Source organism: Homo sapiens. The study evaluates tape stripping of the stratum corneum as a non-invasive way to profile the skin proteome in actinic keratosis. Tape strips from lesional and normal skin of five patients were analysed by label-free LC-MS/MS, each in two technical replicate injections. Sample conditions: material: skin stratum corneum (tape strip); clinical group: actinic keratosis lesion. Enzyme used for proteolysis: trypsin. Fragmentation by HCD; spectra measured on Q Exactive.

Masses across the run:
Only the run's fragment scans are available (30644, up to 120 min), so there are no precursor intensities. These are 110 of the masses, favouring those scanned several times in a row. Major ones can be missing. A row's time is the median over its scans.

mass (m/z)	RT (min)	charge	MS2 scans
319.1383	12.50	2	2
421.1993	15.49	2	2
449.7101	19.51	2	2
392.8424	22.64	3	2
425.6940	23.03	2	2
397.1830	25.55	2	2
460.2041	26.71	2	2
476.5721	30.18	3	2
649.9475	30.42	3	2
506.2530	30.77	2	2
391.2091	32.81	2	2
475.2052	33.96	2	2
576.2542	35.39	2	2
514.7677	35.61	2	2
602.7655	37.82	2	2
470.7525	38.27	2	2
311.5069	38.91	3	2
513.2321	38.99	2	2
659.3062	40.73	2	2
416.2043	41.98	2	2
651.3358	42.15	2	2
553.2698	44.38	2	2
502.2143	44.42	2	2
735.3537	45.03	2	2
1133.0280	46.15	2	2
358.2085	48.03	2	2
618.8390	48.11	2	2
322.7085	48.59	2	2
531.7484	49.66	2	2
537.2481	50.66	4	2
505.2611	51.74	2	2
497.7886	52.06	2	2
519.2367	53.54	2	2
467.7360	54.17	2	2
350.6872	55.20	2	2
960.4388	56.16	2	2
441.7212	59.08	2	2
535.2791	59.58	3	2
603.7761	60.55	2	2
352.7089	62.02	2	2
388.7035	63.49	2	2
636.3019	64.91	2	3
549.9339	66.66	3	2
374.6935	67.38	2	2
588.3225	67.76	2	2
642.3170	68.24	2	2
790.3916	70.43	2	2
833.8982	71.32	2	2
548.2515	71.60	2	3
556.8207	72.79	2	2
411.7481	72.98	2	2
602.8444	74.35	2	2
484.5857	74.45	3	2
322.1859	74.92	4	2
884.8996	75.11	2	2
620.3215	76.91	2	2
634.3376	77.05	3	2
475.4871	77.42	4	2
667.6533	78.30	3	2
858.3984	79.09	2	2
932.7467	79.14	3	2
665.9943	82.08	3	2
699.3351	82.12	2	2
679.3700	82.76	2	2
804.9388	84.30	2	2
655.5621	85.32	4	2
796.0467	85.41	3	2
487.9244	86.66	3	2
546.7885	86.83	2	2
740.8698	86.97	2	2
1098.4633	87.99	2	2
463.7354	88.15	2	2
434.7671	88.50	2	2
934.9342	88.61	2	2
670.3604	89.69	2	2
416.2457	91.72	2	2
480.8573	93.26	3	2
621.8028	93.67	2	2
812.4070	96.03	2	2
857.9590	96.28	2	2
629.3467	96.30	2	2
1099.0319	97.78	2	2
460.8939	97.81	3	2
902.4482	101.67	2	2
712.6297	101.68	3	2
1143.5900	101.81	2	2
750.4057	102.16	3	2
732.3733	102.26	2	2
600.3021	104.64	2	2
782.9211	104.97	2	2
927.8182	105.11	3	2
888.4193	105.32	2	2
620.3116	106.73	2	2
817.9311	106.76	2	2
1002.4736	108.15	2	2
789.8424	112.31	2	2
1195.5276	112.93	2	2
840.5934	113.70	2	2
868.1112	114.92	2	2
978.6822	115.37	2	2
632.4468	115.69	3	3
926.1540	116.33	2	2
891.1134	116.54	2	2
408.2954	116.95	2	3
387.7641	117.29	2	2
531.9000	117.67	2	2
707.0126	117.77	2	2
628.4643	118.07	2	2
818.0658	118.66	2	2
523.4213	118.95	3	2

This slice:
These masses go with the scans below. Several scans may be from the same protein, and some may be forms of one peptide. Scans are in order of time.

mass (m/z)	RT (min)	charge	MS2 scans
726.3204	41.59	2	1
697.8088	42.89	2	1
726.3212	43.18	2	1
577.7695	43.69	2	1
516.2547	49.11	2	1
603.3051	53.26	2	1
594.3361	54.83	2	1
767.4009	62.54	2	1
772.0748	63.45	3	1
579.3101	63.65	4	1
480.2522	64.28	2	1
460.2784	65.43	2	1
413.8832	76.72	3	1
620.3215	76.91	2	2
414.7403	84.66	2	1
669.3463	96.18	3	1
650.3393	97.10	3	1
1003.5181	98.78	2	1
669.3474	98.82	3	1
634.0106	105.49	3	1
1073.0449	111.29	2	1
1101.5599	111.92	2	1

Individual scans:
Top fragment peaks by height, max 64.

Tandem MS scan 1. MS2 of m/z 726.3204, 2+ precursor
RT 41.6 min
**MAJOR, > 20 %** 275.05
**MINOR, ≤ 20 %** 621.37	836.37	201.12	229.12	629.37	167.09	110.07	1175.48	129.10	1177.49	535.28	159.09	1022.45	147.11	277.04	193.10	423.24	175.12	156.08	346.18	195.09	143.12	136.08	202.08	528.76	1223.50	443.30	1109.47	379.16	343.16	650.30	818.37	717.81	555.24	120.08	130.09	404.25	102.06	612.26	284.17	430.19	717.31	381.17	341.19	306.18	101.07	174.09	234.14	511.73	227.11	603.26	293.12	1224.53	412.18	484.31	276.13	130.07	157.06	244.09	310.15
Assignments:
m/z 147.11: y1
m/z 284.17: y2
m/z 341.19: y3
m/z 535.28: y4
m/z 650.30: y5
m/z 836.37: y7
m/z 1022.45: y8
m/z 511.73: y8^2
m/z 1109.47: y9
m/z 555.24: y9^2
m/z 1223.50: y10
m/z 612.26: y10^2
m/z 229.12: b2
m/z 343.16: b3
m/z 430.19: b4
m/z 129.10: y1-H2O
m/z 130.09: y1-NH3
m/z 381.17: y6-H2O^2
m/z 818.37: y7-H2O
m/z 603.26: y10-H2O^2
m/z 412.18: b4-H2O
m/z 201.12: a2
m/z 717.31: prec-H2O^2
m/z 717.81: prec-NH3^2
m/z 102.06: E immonium
m/z 110.07: H immonium
m/z 159.09: W immonium
Putative peptide: VENSWGEDH[+57.0215]GHK (leaning)

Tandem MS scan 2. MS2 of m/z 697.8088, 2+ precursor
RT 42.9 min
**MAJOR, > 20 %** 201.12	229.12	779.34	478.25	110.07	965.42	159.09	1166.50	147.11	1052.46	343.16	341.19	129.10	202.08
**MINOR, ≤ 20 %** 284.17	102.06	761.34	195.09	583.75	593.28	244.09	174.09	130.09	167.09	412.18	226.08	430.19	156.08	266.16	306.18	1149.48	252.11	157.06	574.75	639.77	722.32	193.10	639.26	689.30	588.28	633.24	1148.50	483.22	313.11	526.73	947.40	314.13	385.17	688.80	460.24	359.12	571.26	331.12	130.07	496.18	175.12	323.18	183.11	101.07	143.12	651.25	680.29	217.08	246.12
Assignments:
m/z 147.11: y1
m/z 284.17: y2
m/z 341.19: y3
m/z 478.25: y4
m/z 593.28: y5
m/z 722.32: y6
m/z 779.34: y7
m/z 965.42: y8
m/z 483.22: y8^2
m/z 1052.46: y9
m/z 526.73: y9^2
m/z 1166.50: y10
m/z 583.75: y10^2
m/z 229.12: b2
m/z 343.16: b3
m/z 430.19: b4
m/z 129.10: y1-H2O
m/z 130.09: y1-NH3
m/z 266.16: y2-H2O
m/z 323.18: y3-H2O
m/z 460.24: y4-H2O
m/z 761.34: y7-H2O
m/z 1148.50: y10-H2O
m/z 1149.48: y10-NH3
m/z 574.75: y10-H2O^2
m/z 639.77: y11-NH3^2
m/z 412.18: b4-H2O
m/z 201.12: a2
m/z 688.80: prec-H2O^2
m/z 167.09: int. HG-CO
m/z 174.09: int. NS-CO
m/z 195.09: int. HG
m/z 202.08: int. NS
m/z 226.08: int. EN-H2O
m/z 244.09: int. EN
m/z 313.11: int. ENS-H2O
m/z 331.12: int. ENS
m/z 102.06: E immonium
m/z 110.07: H immonium
m/z 159.09: W immonium
m/z 689.30: prec-H2O^2 isotope
Putative peptide: VENSWGEDHGHK (confident)

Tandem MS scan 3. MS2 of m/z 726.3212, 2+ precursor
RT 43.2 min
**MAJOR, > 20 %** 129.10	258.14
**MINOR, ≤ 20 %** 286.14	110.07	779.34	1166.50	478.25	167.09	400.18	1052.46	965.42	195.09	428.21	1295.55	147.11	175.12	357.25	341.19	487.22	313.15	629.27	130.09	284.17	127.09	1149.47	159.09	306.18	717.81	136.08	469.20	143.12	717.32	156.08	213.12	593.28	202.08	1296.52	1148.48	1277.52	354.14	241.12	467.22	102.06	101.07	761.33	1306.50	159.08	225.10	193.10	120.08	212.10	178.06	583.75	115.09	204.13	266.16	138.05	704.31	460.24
Against scan 2, this peptide measures about 57.02 Da heavier. The peaks in common include scan 2's y3, y4, y5, y7, y8, y9, y10 and y10^2. Moved by the same mass: that scan's b2 to 286.14, b3 to 400.18, b4 to 487.22.
Assignments:
m/z 147.11: y1
m/z 284.17: y2
m/z 341.19: y3
m/z 478.25: y4
m/z 593.28: y5
m/z 779.34: y7
m/z 965.42: y8
m/z 1052.46: y9
m/z 1166.50: y10
m/z 583.75: y10^2
m/z 1295.55: y11
m/z 286.14: b2
m/z 400.18: b3
m/z 487.22: b4
m/z 130.09: y1-NH3
m/z 266.16: y2-H2O
m/z 460.24: y4-H2O
m/z 704.31: y6-H2O
m/z 761.33: y7-H2O
m/z 1148.48: y10-H2O
m/z 1149.47: y10-NH3
m/z 1277.52: y11-H2O
m/z 469.20: b4-H2O
m/z 129.10: a1
m/z 258.14: a2
m/z 717.32: prec-H2O^2
m/z 717.81: prec-NH3^2
m/z 167.09: int. HG-CO
m/z 195.09: int. HG
m/z 202.08: int. NS
m/z 102.06: E immonium
m/z 110.07: H immonium
m/z 159.09: W immonium
Putative peptide: [+57.0215]-VENSWGEDHGHK (leaning)

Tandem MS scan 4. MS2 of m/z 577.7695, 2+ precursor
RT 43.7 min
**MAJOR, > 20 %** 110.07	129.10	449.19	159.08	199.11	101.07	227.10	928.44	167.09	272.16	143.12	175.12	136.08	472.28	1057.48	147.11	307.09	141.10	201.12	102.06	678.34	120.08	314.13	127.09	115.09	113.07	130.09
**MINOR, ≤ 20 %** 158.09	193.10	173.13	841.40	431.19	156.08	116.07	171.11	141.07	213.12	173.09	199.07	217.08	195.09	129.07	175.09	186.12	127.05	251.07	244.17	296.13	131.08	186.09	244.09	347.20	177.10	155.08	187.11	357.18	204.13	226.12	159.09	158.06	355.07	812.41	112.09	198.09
Assignments:
m/z 175.12: y1
m/z 347.20: y3
m/z 678.34: y6
m/z 841.40: y7
m/z 928.44: y8
m/z 1057.48: y9
m/z 227.10: b2
m/z 314.13: b3
m/z 158.09: y1-NH3
m/z 296.13: b3-H2O
m/z 199.11: a2
m/z 102.06: E immonium
m/z 112.09: R-NH3 immonium
m/z 136.08: Y immonium
Putative peptide: PESYTTEATR (confident)

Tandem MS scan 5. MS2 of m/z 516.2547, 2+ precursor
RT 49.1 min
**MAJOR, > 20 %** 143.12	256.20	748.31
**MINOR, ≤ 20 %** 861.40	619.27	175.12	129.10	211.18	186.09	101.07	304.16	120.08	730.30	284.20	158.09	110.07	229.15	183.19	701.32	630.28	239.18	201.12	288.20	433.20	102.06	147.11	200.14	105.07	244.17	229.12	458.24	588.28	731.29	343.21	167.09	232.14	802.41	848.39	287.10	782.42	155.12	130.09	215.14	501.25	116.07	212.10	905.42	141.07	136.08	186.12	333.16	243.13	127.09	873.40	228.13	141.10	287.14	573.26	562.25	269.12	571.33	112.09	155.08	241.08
Assignments:
m/z 175.12: y1
m/z 304.16: y2
m/z 433.20: y3
m/z 562.25: y4
m/z 619.27: y5
m/z 748.31: y6
m/z 861.40: y7
m/z 284.20: b2
m/z 158.09: y1-NH3
m/z 287.14: y2-NH3
m/z 730.30: y6-H2O
m/z 143.12: a1
m/z 256.20: a2
m/z 215.14: int. LE-CO
m/z 243.13: int. LE
m/z 102.06: E immonium
m/z 112.09: R-NH3 immonium
Putative peptide: [+57.0215]-LLEGEEER (fairly confident)

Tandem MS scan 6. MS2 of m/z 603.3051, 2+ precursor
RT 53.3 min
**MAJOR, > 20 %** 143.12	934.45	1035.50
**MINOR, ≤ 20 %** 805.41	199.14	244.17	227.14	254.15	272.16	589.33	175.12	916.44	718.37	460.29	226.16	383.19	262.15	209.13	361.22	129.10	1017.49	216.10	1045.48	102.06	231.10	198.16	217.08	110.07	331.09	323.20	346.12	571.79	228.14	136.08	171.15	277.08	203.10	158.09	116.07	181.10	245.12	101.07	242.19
Assignments:
m/z 175.12: y1
m/z 262.15: y2
m/z 361.22: y3
m/z 460.29: y4
m/z 589.33: y5
m/z 718.37: y6
m/z 805.41: y7
m/z 934.45: y8
m/z 1035.50: y9
m/z 272.16: b2
m/z 158.09: y1-NH3
m/z 245.12: y2-NH3
m/z 916.44: y8-H2O
m/z 1017.49: y9-H2O
m/z 254.15: b2-H2O
m/z 383.19: b3-H2O
m/z 143.12: a1
m/z 244.17: a2
m/z 171.15: int. VV-CO
m/z 199.14: int. VV
m/z 203.10: int. TE-CO
m/z 217.08: int. ES
m/z 231.10: int. TE
m/z 346.12: int. ESE
m/z 102.06: E immonium
Putative peptide: [+57.0215]-ITESEEVVSR (leaning)

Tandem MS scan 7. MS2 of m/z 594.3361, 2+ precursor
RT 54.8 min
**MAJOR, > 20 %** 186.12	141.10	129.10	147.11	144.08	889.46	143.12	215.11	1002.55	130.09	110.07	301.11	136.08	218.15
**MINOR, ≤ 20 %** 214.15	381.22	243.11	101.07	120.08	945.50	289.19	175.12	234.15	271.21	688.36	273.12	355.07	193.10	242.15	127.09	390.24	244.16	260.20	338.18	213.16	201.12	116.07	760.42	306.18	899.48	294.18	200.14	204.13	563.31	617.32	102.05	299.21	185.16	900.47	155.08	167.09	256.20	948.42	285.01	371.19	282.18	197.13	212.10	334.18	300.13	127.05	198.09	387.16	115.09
Assignments:
m/z 147.11: y1
m/z 218.15: y2
m/z 289.19: y3
m/z 390.24: y4
m/z 760.42: y7
m/z 889.46: y8
m/z 1002.55: y9
m/z 186.12: b1
m/z 299.21: b2
m/z 899.48: b7
m/z 129.10: y1-H2O
m/z 130.09: y1-NH3
m/z 200.14: y2-H2O
m/z 201.12: y2-NH3
m/z 282.18: b2-NH3
m/z 334.18: b5-H2O^2
m/z 271.21: a2
m/z 371.19: int. IEQ
m/z 101.07: Q immonium
m/z 102.05: E immonium
Putative peptide: [+57.0215]-KIEQELTAAK (fairly confident)

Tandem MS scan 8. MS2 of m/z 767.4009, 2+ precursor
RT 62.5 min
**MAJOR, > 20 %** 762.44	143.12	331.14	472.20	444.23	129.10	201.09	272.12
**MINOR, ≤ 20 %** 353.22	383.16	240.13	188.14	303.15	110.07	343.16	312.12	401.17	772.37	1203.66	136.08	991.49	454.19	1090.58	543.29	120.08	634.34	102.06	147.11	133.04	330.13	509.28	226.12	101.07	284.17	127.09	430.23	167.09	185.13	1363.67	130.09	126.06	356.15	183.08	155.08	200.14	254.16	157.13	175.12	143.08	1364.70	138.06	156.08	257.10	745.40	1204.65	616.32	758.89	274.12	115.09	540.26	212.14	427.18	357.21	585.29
Assignments:
m/z 147.11: y1
m/z 284.17: y2
m/z 509.28: y4
m/z 762.44: y6
m/z 1090.58: y9
m/z 1203.66: y10
m/z 331.14: b2
m/z 444.23: b3
m/z 543.29: b4
m/z 772.37: b6
m/z 129.10: y1-H2O
m/z 130.09: y1-NH3
m/z 745.40: y6-NH3
m/z 430.23: y7-H2O^2
m/z 143.12: a1
m/z 303.15: a2
m/z 758.89: prec-NH3^2
m/z 226.12: int. PQ
m/z 254.16: int. PR
m/z 274.12: int. C[+57.0215]L
m/z 101.07: Q immonium
m/z 110.07: H immonium
m/z 133.04: C(cam) immonium
Putative peptide: [+57.0215]-IC[+57.0215]LVNDPRPQHK (fairly confident)

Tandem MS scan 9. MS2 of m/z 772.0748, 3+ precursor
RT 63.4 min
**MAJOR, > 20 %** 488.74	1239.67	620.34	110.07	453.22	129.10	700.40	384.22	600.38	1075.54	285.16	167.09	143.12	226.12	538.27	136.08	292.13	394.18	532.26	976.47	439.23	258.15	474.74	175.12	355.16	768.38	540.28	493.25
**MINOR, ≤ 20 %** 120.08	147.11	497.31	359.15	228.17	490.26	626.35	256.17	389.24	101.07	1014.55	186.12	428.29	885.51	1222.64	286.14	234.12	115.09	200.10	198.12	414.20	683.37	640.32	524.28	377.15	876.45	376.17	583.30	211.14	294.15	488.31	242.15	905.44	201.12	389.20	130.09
Assignments:
m/z 147.11: y1
m/z 490.26: y4
m/z 700.40: y6
m/z 885.51: y8
m/z 1014.55: y9
m/z 1239.67: y11
m/z 620.34: y11^2
m/z 200.10: b2
m/z 394.18: b3
m/z 493.25: b4
m/z 640.32: b5
m/z 768.38: b6
m/z 905.44: b7
m/z 453.22: b7^2
m/z 976.47: b8
m/z 488.74: b8^2
m/z 1075.54: b9
m/z 538.27: b9^2
m/z 129.10: y1-H2O
m/z 130.09: y1-NH3
m/z 258.15: y2-NH3
m/z 683.37: y6-NH3
m/z 1222.64: y11-NH3
m/z 376.17: b3-H2O
m/z 186.12: int. GK
m/z 198.12: int. PQ-CO
m/z 211.14: int. PI
m/z 226.12: int. PQ
m/z 294.15: int. H[+57.0215]V
m/z 355.16: int. PQE
m/z 540.28: int. PQEGK
m/z 101.07: Q immonium
m/z 110.07: H immonium
m/z 120.08: F immonium
Putative peptide: AQH[+57.0215]VFQHAVPQEGKPITNQK (leaning) or [+57.0215]-AQHVFQHAVPQEGKPITNQK (doubtful)

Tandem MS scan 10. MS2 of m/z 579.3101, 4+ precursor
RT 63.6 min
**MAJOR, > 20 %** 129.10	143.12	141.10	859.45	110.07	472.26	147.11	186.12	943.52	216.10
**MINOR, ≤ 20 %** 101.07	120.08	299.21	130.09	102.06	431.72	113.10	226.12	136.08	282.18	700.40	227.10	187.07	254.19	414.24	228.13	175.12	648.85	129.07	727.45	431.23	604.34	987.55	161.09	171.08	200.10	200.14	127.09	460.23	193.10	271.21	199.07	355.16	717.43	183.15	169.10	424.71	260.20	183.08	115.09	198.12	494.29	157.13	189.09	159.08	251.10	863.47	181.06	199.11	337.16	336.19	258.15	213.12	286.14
Assignments:
m/z 147.11: y1
m/z 700.40: y6
m/z 648.85: y11^2
m/z 200.10: b2
m/z 337.16: b3
m/z 424.71: b7^2
m/z 460.23: b8^2
m/z 129.10: y1-H2O
m/z 130.09: y1-NH3
m/z 258.15: y2-NH3
m/z 183.08: b2-NH3
m/z 101.07: Q immonium
m/z 110.07: H immonium
m/z 120.08: F immonium
Putative peptide: AQHVFQHAVPQE[+57.0215]GKPITNQK (doubtful) or AQHVFQHAVPQEGK[+57.0215]PITNQK (doubtful)

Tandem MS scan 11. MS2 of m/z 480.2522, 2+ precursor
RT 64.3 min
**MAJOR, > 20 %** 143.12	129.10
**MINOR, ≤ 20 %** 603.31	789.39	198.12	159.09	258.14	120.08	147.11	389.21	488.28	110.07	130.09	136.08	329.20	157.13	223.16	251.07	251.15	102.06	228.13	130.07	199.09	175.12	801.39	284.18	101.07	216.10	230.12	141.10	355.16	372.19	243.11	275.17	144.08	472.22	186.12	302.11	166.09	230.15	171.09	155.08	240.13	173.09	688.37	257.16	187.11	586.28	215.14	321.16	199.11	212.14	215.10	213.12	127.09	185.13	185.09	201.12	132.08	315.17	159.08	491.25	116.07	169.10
Assignments:
m/z 147.11: y1
m/z 275.17: y2
m/z 389.21: y3
m/z 488.28: y4
m/z 603.31: y5
m/z 789.39: y6
m/z 472.22: b3
m/z 129.10: y1-H2O
m/z 130.09: y1-NH3
m/z 257.16: y2-H2O
m/z 258.14: y2-NH3
m/z 372.19: y3-NH3
m/z 586.28: y5-NH3
m/z 143.12: a1
m/z 329.20: a2
m/z 187.11: int. DV-CO
m/z 215.10: int. DV
m/z 243.11: int. NQ
m/z 302.11: int. WD
m/z 101.07: Q immonium
m/z 159.09: W immonium
Putative peptide: [+57.0215]-IWDVNQK (fairly confident)

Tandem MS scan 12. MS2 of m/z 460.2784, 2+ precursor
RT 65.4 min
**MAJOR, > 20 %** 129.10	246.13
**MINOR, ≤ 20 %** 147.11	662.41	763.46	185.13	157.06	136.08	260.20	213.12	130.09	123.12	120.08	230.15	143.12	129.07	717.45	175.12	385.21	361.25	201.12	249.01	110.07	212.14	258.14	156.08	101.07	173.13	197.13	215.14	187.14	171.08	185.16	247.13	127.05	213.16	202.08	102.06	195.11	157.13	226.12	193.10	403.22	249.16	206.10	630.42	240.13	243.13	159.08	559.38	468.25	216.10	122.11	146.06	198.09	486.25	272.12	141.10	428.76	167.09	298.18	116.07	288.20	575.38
Assignments:
m/z 147.11: y1
m/z 260.20: y2
m/z 361.25: y3
m/z 575.38: y5
m/z 662.41: y6
m/z 763.46: y7
m/z 258.14: b2
m/z 130.09: y1-NH3
m/z 240.13: b2-H2O
m/z 129.10: a1
m/z 230.15: a2
m/z 187.14: int. TL-CO
m/z 197.13: int. TL-H2O
m/z 215.14: int. TL
m/z 403.22: int. TSTL
Putative peptide: [+57.0215]-VTSTLTIK (fairly confident)

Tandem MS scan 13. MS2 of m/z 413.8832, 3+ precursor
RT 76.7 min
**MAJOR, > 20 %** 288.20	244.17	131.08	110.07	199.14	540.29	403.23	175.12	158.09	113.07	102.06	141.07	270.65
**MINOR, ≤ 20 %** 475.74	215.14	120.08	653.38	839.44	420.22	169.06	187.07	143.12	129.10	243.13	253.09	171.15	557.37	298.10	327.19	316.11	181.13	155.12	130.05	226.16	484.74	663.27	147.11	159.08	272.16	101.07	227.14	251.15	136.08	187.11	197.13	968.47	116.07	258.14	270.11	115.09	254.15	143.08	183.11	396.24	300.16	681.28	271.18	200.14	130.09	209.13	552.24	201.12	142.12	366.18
Assignments:
m/z 175.12: y1
m/z 288.20: y2
m/z 403.23: y3
m/z 540.29: y4
m/z 270.65: y4^2
m/z 653.38: y5
m/z 327.19: y5^2
m/z 839.44: y7
m/z 420.22: y7^2
m/z 968.47: y8
m/z 484.74: y8^2
m/z 159.08: b1
m/z 272.16: b2
m/z 158.09: y1-NH3
m/z 271.18: y2-NH3
m/z 475.74: y8-H2O^2
m/z 254.15: b2-H2O
m/z 131.08: a1
m/z 244.17: a2
m/z 169.06: int. EG-H2O
m/z 187.07: int. EG
m/z 215.14: int. LE-CO
m/z 243.13: int. LE
m/z 251.15: int. LH
m/z 253.09: int. HD
m/z 298.10: int. EGE-H2O
m/z 300.16: int. LEG
m/z 316.11: int. EGE
m/z 366.18: int. LHD
m/z 102.06: E immonium
m/z 110.07: H immonium
Putative peptide: [+57.0215]-TLEGELHDLR (fairly confident)

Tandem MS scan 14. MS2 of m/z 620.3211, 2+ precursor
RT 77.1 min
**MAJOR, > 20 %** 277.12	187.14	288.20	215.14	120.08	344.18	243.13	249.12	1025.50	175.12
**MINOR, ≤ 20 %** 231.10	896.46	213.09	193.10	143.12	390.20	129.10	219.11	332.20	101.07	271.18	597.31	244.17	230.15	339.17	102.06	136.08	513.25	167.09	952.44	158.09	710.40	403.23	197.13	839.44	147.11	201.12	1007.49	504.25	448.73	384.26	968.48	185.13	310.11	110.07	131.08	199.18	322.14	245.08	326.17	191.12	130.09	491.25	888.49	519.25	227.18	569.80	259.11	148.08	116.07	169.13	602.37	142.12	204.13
Same neutral mass as scan 13, at another charge and at about the same time. A modification may sit on another residue here, which would move the fragments between the two sites. The peaks in common include that scan's y1, y2 and y3.
Assignments:
m/z 175.12: y1
m/z 288.20: y2
m/z 403.23: y3
m/z 597.31: y4
m/z 710.40: y5
m/z 839.44: y6
m/z 896.46: y7
m/z 448.73: y7^2
m/z 1025.50: y8
m/z 513.25: y8^2
m/z 569.80: y9^2
m/z 215.14: b2
m/z 344.18: b3
m/z 952.44: b8
m/z 158.09: y1-NH3
m/z 271.18: y2-NH3
m/z 1007.49: y8-H2O
m/z 504.25: y8-H2O^2
m/z 197.13: b2-H2O
m/z 326.17: b3-H2O
m/z 187.14: a2
m/z 243.13: int. LE
m/z 310.11: int. H[+57.0215]D
m/z 102.06: E immonium
m/z 110.07: H immonium
Putative peptide: TLEGELH[+57.0215]DLR (leaning)

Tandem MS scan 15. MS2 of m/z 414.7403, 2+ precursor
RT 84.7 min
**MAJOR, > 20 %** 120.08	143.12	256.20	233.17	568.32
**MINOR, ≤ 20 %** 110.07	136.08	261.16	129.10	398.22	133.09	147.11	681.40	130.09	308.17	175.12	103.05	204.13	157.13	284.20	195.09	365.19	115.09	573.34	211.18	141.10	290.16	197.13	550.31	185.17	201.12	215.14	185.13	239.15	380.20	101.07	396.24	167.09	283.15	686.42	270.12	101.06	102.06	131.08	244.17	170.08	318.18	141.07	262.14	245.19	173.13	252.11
Assignments:
m/z 147.11: y1
m/z 204.13: y2
m/z 398.22: y4
m/z 681.40: y7
m/z 261.16: b2
m/z 318.18: b3
m/z 568.32: b5
m/z 129.10: y1-H2O
m/z 130.09: y1-NH3
m/z 380.20: y4-H2O
m/z 550.31: b5-H2O
m/z 233.17: a2
m/z 167.09: int. HG-CO
m/z 195.09: int. HG
m/z 252.11: int. HGG
m/z 284.20: int. LGI
m/z 308.17: int. GIH
m/z 365.19: int. GIHG
m/z 110.07: H immonium
m/z 120.08: F immonium
Putative peptide: FLGIHGGK (confident)

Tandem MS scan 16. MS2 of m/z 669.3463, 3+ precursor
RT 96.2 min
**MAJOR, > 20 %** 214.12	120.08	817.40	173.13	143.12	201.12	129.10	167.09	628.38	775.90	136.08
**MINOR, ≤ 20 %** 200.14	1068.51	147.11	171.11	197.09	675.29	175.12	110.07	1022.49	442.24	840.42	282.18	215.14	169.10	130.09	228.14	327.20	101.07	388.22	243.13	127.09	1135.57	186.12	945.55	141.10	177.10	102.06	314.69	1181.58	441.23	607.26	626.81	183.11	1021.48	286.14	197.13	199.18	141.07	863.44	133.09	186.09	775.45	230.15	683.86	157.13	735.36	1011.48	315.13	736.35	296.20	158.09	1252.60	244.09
Assignments:
m/z 175.12: y1
m/z 607.26: y6
m/z 817.40: y8
m/z 1011.48: y9
m/z 1068.51: y10
m/z 1181.58: y11
m/z 626.81: y12^2
m/z 775.90: y16^2
m/z 840.42: y17^2
m/z 214.12: b2
m/z 327.20: b3
m/z 158.09: y1-NH3
m/z 197.09: b2-NH3
m/z 186.12: a2
m/z 186.09: int. GGA
m/z 244.09: int. EGG
m/z 315.13: int. EGGA
m/z 102.06: E immonium
m/z 110.07: H immonium
Putative peptide: VNIEGGAIALGH[+57.0215]PLGASGC[+57.0215]R (fairly confident)

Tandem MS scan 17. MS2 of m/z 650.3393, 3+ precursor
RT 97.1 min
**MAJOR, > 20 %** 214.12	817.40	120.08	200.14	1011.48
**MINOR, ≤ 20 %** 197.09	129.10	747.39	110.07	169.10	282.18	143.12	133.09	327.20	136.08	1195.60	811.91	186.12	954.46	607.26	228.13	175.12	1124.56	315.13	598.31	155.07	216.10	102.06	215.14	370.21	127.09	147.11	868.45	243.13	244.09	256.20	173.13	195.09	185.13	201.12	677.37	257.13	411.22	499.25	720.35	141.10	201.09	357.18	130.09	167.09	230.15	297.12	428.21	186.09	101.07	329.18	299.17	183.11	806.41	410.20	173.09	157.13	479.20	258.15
Relative to scan 16, this peptide measures about 57.02 Da lighter. Recurring here: that scan's b2, b3, y1, y6 and y8. Shifted by that mass, divided by the ion's charge: scan 16's y9 to 954.46, y10 to 1011.48, y11 to 1124.56, y12^2 to 598.31, y16^2 to 747.39.
Assignments:
m/z 175.12: y1
m/z 479.20: y4
m/z 607.26: y6
m/z 720.35: y7
m/z 817.40: y8
m/z 954.46: y9
m/z 1011.48: y10
m/z 1124.56: y11
m/z 1195.60: y12
m/z 598.31: y12^2
m/z 747.39: y16^2
m/z 811.91: y17^2
m/z 868.45: y18^2
m/z 214.12: b2
m/z 327.20: b3
m/z 197.09: b2-NH3
m/z 186.12: a2
m/z 157.13: int. AI-CO
m/z 167.09: int. GH-CO
m/z 185.13: int. AI
m/z 186.09: int. GGA
m/z 195.09: int. GH
m/z 200.14: int. NI-CO
m/z 215.14: int. IE-CO
m/z 216.10: int. GAS
m/z 228.13: int. NI
m/z 243.13: int. IE
m/z 244.09: int. EGG
m/z 299.17: int. GGAI
m/z 315.13: int. EGGA
m/z 329.18: int. LGAS
m/z 357.18: int. NIE
m/z 102.06: E immonium
m/z 110.07: H immonium
Putative peptide: VNIEGGAIALGHPLGASGC[+57.0215]R (confident)

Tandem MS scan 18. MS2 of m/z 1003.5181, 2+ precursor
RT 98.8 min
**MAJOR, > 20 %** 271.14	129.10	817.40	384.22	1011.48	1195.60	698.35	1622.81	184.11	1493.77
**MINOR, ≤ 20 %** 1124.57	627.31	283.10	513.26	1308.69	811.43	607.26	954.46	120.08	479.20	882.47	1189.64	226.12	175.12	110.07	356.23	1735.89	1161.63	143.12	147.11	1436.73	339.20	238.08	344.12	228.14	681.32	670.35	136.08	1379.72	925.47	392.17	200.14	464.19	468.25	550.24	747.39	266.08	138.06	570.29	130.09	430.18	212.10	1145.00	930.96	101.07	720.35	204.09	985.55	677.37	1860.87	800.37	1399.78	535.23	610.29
Same neutral mass as scan 16, at another charge, but 3 min later. A modification may sit on another residue here, which would move the fragments between the two sites. Shared peaks include that scan's y1, y6 and y8.
Assignments:
m/z 175.12: y1
m/z 392.17: y3
m/z 479.20: y4
m/z 550.24: y5
m/z 607.26: y6
m/z 720.35: y7
m/z 817.40: y8
m/z 954.46: y9
m/z 1011.48: y10
m/z 1124.57: y11
m/z 1195.60: y12
m/z 1308.69: y13
m/z 1379.72: y14
m/z 1436.73: y15
m/z 1493.77: y16
m/z 747.39: y16^2
m/z 1622.81: y17
m/z 1735.89: y18
m/z 925.47: y19^2
m/z 271.14: b2
m/z 384.22: b3
m/z 513.26: b4
m/z 570.29: b5
m/z 627.31: b6
m/z 698.35: b7
m/z 811.43: b8
m/z 882.47: b9
m/z 1189.64: b12
m/z 1399.78: b14
m/z 800.37: y8-NH3
m/z 610.29: b6-NH3
m/z 681.32: b7-NH3
m/z 129.10: a1
m/z 356.23: a3
m/z 670.35: a7
m/z 1161.63: a12
m/z 200.14: int. NI-CO
m/z 228.14: int. NI
m/z 339.20: int. PLGA
m/z 110.07: H immonium
Putative peptide: [+57.0215]-VNIEGGAIALGHPLGASGC[+57.0215]R (fairly confident)

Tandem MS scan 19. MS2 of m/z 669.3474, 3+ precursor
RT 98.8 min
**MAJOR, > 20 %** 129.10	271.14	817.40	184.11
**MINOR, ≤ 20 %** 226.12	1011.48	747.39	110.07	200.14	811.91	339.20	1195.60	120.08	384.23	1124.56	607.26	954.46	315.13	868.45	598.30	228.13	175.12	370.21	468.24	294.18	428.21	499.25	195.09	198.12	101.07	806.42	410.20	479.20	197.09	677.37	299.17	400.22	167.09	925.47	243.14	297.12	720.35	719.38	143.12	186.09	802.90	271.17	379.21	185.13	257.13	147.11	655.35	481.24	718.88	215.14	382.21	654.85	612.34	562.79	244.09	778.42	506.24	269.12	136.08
The same neutral mass as scan 18, in a different charge state and at about the same time. The peaks in common include scan 18's y7, y8, y9, y10, y11, y12, y16^2 and y19^2.
Assignments:
m/z 175.12: y1
m/z 479.20: y4
m/z 607.26: y6
m/z 720.35: y7
m/z 817.40: y8
m/z 954.46: y9
m/z 1011.48: y10
m/z 506.24: y10^2
m/z 1124.56: y11
m/z 562.79: y11^2
m/z 1195.60: y12
m/z 598.30: y12^2
m/z 654.85: y13^2
m/z 718.88: y15^2
m/z 747.39: y16^2
m/z 811.91: y17^2
m/z 868.45: y18^2
m/z 925.47: y19^2
m/z 271.14: b2
m/z 384.23: b3
m/z 802.90: y17-H2O^2
m/z 129.10: a1
m/z 243.14: a2
m/z 167.09: int. GH-CO
m/z 185.13: int. AI
m/z 186.09: int. GGA
m/z 195.09: int. GH
m/z 200.14: int. NI-CO
m/z 228.13: int. NI
m/z 244.09: int. EGG
m/z 299.17: int. GGAI
m/z 315.13: int. EGGA
m/z 339.20: int. PLGA
m/z 379.21: int. ALGH
m/z 110.07: H immonium
m/z 655.35: y13^2 isotope
m/z 719.38: y15^2 isotope
Putative peptide: [+57.0215]-VNIEGGAIALGHPLGASGC[+57.0215]R (fairly confident)

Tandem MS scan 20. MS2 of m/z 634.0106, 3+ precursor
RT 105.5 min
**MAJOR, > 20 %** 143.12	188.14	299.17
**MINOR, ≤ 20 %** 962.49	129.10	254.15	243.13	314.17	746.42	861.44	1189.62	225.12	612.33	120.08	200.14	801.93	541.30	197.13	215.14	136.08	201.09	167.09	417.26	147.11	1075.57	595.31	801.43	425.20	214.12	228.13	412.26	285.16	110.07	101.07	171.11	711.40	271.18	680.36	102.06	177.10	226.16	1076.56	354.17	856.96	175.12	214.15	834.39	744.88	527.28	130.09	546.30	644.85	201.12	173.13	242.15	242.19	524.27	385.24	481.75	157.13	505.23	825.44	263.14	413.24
Assignments:
m/z 147.11: y1
m/z 417.26: y3
m/z 546.30: y4
m/z 746.42: y6
m/z 861.44: y7
m/z 962.49: y8
m/z 481.75: y8^2
m/z 1075.57: y9
m/z 1189.62: y10
m/z 595.31: y10^2
m/z 644.85: y11^2
m/z 680.36: y12^2
m/z 744.88: y13^2
m/z 801.43: y14^2
m/z 171.11: b1
m/z 299.17: b2
m/z 412.26: b3
m/z 541.30: b4
m/z 612.33: b5
m/z 711.40: b6
m/z 825.44: b7
m/z 129.10: y1-H2O
m/z 130.09: y1-NH3
m/z 524.27: b4-NH3
m/z 143.12: a1
m/z 271.18: a2
m/z 173.13: int. LS-CO
m/z 197.13: int. IT-H2O
m/z 200.14: int. NI-CO
m/z 201.09: int. EA
m/z 201.12: int. LS
m/z 214.12: int. VN
m/z 214.15: int. QL-CO
m/z 215.14: int. IT
m/z 225.12: int. LE-H2O
m/z 228.13: int. NI
m/z 242.15: int. QL
m/z 243.13: int. LE
m/z 285.16: int. AVN
m/z 314.17: int. LEA
m/z 101.07: Q immonium
m/z 102.06: E immonium
m/z 801.93: y14^2 isotope
Putative peptide: [+57.0215]-LQLEAVNITDLSENRK (fairly confident)

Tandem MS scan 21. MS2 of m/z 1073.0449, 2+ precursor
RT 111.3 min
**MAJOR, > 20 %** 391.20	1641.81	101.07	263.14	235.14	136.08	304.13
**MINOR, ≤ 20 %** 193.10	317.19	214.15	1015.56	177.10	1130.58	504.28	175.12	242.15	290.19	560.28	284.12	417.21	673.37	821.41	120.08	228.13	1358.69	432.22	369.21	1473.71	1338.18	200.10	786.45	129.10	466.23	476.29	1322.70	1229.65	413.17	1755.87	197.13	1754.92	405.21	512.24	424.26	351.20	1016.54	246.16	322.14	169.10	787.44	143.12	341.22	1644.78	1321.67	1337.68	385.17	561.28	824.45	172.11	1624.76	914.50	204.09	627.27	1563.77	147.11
Assignments:
m/z 175.12: y1
m/z 246.16: y2
m/z 317.19: y3
m/z 432.22: y4
m/z 560.28: y5
m/z 673.37: y6
m/z 786.45: y7
m/z 914.50: y8
m/z 1015.56: y9
m/z 1130.58: y10
m/z 1229.65: y11
m/z 1358.69: y12
m/z 1473.71: y13
m/z 1641.81: y15
m/z 821.41: y15^2
m/z 1754.92: y16
m/z 263.14: b2
m/z 391.20: b3
m/z 504.28: b4
m/z 1624.76: y15-NH3
m/z 235.14: a2
m/z 476.29: a4
m/z 169.10: int. PA
m/z 214.15: int. QL-CO
m/z 228.13: int. VQ
m/z 242.15: int. QL
m/z 284.12: int. PAD
m/z 341.22: int. VQL
m/z 413.17: int. PADE
m/z 512.24: int. PADEV
m/z 627.27: int. PADEVD
m/z 101.07: Q immonium
m/z 136.08: Y immonium
Putative peptide: YVQLPADEVDTQLLQDAAR (confident)

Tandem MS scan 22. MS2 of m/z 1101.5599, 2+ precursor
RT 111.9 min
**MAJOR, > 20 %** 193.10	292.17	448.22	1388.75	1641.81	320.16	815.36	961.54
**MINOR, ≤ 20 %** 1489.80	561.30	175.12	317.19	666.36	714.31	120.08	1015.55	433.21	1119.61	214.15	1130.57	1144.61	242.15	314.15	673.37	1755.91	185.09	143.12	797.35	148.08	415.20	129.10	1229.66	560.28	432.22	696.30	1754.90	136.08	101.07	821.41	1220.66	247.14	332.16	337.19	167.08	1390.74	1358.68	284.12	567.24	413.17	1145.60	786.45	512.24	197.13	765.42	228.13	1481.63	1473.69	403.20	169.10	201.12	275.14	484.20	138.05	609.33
Relative to scan 21, this peptide measures about 57.03 Da heavier. Shared peaks include scan 21's y6, y7, y9, y10, y12, y15, y15^2 and y16. Shifted by that mass: scan 21's b2 to 320.16, b3 to 448.22, b4 to 561.30.
Assignments:
m/z 175.12: y1
m/z 317.19: y3
m/z 432.22: y4
m/z 560.28: y5
m/z 673.37: y6
m/z 786.45: y7
m/z 1015.55: y9
m/z 1130.57: y10
m/z 1358.68: y12
m/z 1641.81: y15
m/z 821.41: y15^2
m/z 1754.90: y16
m/z 320.16: b2
m/z 448.22: b3
m/z 561.30: b4
m/z 415.20: y4-NH3
m/z 193.10: a1
m/z 292.17: a2
m/z 169.10: int. PA
m/z 214.15: int. QL-CO
m/z 228.13: int. VQ
m/z 242.15: int. QL
m/z 284.12: int. PAD
m/z 413.17: int. PADE
m/z 512.24: int. PADEV
m/z 101.07: Q immonium
m/z 136.08: Y immonium
m/z 1755.91: y16 isotope
Putative peptide: [+57.0215]-YVQLPADEVDTQLLQDAAR (leaning)

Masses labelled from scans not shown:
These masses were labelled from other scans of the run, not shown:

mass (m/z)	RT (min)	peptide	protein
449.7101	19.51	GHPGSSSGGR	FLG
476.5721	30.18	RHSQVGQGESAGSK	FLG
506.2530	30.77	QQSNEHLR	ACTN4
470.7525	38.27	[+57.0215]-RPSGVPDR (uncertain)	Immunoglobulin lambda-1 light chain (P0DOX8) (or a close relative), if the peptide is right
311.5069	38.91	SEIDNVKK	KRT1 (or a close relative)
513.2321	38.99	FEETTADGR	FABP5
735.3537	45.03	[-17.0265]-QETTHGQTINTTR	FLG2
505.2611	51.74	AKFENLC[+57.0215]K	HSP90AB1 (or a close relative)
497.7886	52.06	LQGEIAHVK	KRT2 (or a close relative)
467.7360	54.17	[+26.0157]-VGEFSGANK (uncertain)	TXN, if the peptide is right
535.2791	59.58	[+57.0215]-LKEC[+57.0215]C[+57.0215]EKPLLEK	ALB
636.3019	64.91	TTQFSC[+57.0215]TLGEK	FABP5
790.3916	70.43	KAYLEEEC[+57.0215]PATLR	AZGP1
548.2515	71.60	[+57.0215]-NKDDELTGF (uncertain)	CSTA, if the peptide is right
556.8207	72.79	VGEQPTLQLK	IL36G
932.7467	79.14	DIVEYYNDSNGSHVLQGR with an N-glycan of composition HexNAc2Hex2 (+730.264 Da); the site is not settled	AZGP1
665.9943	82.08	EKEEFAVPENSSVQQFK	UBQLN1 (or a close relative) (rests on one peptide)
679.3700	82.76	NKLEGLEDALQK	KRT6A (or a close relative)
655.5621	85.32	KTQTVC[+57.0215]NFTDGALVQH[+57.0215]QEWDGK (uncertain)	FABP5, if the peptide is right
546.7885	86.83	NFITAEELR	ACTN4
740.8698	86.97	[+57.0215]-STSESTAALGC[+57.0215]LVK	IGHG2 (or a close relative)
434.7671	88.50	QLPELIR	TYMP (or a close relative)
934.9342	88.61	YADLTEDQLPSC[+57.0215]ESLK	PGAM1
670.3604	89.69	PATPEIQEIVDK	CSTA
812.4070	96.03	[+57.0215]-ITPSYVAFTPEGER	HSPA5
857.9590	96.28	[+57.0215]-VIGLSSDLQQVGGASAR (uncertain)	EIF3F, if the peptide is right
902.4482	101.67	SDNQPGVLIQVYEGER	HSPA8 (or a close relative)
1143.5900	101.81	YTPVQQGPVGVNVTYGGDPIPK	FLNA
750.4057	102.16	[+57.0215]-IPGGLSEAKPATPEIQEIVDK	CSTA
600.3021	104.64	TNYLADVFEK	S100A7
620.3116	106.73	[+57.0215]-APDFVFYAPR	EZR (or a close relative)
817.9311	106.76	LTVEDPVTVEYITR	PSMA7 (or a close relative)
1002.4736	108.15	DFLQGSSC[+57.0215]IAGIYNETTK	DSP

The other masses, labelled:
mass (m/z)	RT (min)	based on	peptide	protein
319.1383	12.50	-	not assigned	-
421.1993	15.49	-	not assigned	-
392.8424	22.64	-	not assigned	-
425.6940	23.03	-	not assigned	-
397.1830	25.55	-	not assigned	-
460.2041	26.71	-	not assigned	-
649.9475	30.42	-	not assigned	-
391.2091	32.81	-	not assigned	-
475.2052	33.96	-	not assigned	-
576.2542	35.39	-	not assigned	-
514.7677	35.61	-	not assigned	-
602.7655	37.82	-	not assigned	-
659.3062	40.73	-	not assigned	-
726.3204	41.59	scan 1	VENSWGEDH[+57.0215]GHK (uncertain)	BLMH, if the peptide is right
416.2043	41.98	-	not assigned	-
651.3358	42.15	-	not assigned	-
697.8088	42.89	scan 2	VENSWGEDHGHK	BLMH
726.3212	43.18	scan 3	[+57.0215]-VENSWGEDHGHK (uncertain)	BLMH, if the peptide is right
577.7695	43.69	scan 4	PESYTTEATR	BLMH
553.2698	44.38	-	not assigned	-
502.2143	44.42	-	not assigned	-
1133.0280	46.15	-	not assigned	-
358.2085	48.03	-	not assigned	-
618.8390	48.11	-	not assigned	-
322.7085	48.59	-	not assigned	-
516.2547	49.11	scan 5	[+57.0215]-LLEGEEER	LMNA (or a close relative)
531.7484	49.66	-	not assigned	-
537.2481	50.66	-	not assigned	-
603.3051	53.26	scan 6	[+57.0215]-ITESEEVVSR (uncertain)	LMNA, if the peptide is right
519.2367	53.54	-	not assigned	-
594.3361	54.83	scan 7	[+57.0215]-KIEQELTAAK	CHMP4B
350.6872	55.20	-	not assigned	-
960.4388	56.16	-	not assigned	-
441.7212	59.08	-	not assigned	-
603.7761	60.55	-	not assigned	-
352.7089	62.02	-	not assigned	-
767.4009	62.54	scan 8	[+57.0215]-IC[+57.0215]LVNDPRPQHK	BLMH
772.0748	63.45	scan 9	AQH[+57.0215]VFQHAVPQEGKPITNQK (site uncertain)	BLMH
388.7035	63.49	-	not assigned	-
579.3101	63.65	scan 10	AQHVFQHAVPQE[+57.0215]GKPITNQK (only a guess)	BLMH, if the peptide is right
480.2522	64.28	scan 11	[+57.0215]-IWDVNQK	IL1RN
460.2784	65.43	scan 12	[+57.0215]-VTSTLTIK	IGHM (or a close relative)
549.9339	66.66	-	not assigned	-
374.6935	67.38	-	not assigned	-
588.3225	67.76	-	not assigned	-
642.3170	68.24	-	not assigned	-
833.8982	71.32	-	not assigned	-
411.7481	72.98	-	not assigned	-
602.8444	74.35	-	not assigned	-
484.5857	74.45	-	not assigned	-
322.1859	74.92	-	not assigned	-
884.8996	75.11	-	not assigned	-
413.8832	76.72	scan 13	[+57.0215]-TLEGELHDLR	LMNA
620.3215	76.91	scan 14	TLEGELH[+57.0215]DLR (uncertain)	LMNA, if the peptide is right
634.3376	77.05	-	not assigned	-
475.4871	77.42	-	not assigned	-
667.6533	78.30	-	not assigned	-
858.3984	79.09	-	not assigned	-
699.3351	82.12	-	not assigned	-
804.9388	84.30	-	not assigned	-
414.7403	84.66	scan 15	FLGIHGGK	IL1RN
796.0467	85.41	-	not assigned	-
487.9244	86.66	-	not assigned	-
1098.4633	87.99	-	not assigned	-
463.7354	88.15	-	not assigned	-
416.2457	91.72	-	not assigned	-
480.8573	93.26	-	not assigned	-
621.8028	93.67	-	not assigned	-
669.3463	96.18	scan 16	VNIEGGAIALGH[+57.0215]PLGASGC[+57.0215]R	ACAT2
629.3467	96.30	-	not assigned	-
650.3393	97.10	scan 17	VNIEGGAIALGHPLGASGC[+57.0215]R	ACAT2
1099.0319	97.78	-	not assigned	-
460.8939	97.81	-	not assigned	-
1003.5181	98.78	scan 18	[+57.0215]-VNIEGGAIALGHPLGASGC[+57.0215]R	ACAT2
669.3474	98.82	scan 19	[+57.0215]-VNIEGGAIALGHPLGASGC[+57.0215]R	ACAT2
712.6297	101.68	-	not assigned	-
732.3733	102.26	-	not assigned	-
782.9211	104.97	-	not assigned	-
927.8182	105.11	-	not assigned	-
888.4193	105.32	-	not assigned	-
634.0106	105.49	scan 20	[+57.0215]-LQLEAVNITDLSENRK	IL1RN
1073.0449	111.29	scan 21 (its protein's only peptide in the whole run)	YVQLPADEVDTQLLQDAAR	LSM2 (rests on one peptide)
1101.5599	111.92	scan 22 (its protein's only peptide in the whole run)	[+57.0215]-YVQLPADEVDTQLLQDAAR (uncertain)	LSM2, if the peptide is right (rests on one peptide)
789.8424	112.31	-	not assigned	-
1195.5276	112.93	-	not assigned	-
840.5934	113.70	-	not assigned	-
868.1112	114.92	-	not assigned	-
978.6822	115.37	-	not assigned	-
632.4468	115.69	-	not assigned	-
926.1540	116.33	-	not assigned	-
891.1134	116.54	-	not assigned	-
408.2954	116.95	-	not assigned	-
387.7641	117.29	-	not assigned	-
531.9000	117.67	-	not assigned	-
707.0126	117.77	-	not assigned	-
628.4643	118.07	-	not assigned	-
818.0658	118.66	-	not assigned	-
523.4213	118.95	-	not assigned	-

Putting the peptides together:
- Scans 2, 4, 8 and 9: 4 peptides of Bleomycin hydrolase (BLMH, Q13867). These scans cover residues 49-68, 166-175, 268-279 and 394-405 of its 455 residues. Scans 1, 3 and 10 may belong here too.
- Scans 5 and 13: 2 peptides of Prelamin-A/C (LMNA, P02545). These scans cover residues 157-166 and 379-386 of its 664 residues. 1 of the peptides could also come from a close relative. Scans 6 and 14 may belong here too.
- Scans 11, 15 and 20: 3 peptides of Interleukin-1 receptor antagonist protein (IL1RN, P18510). These scans cover residues 40-46, 82-89 and 103-118 of its 177 residues.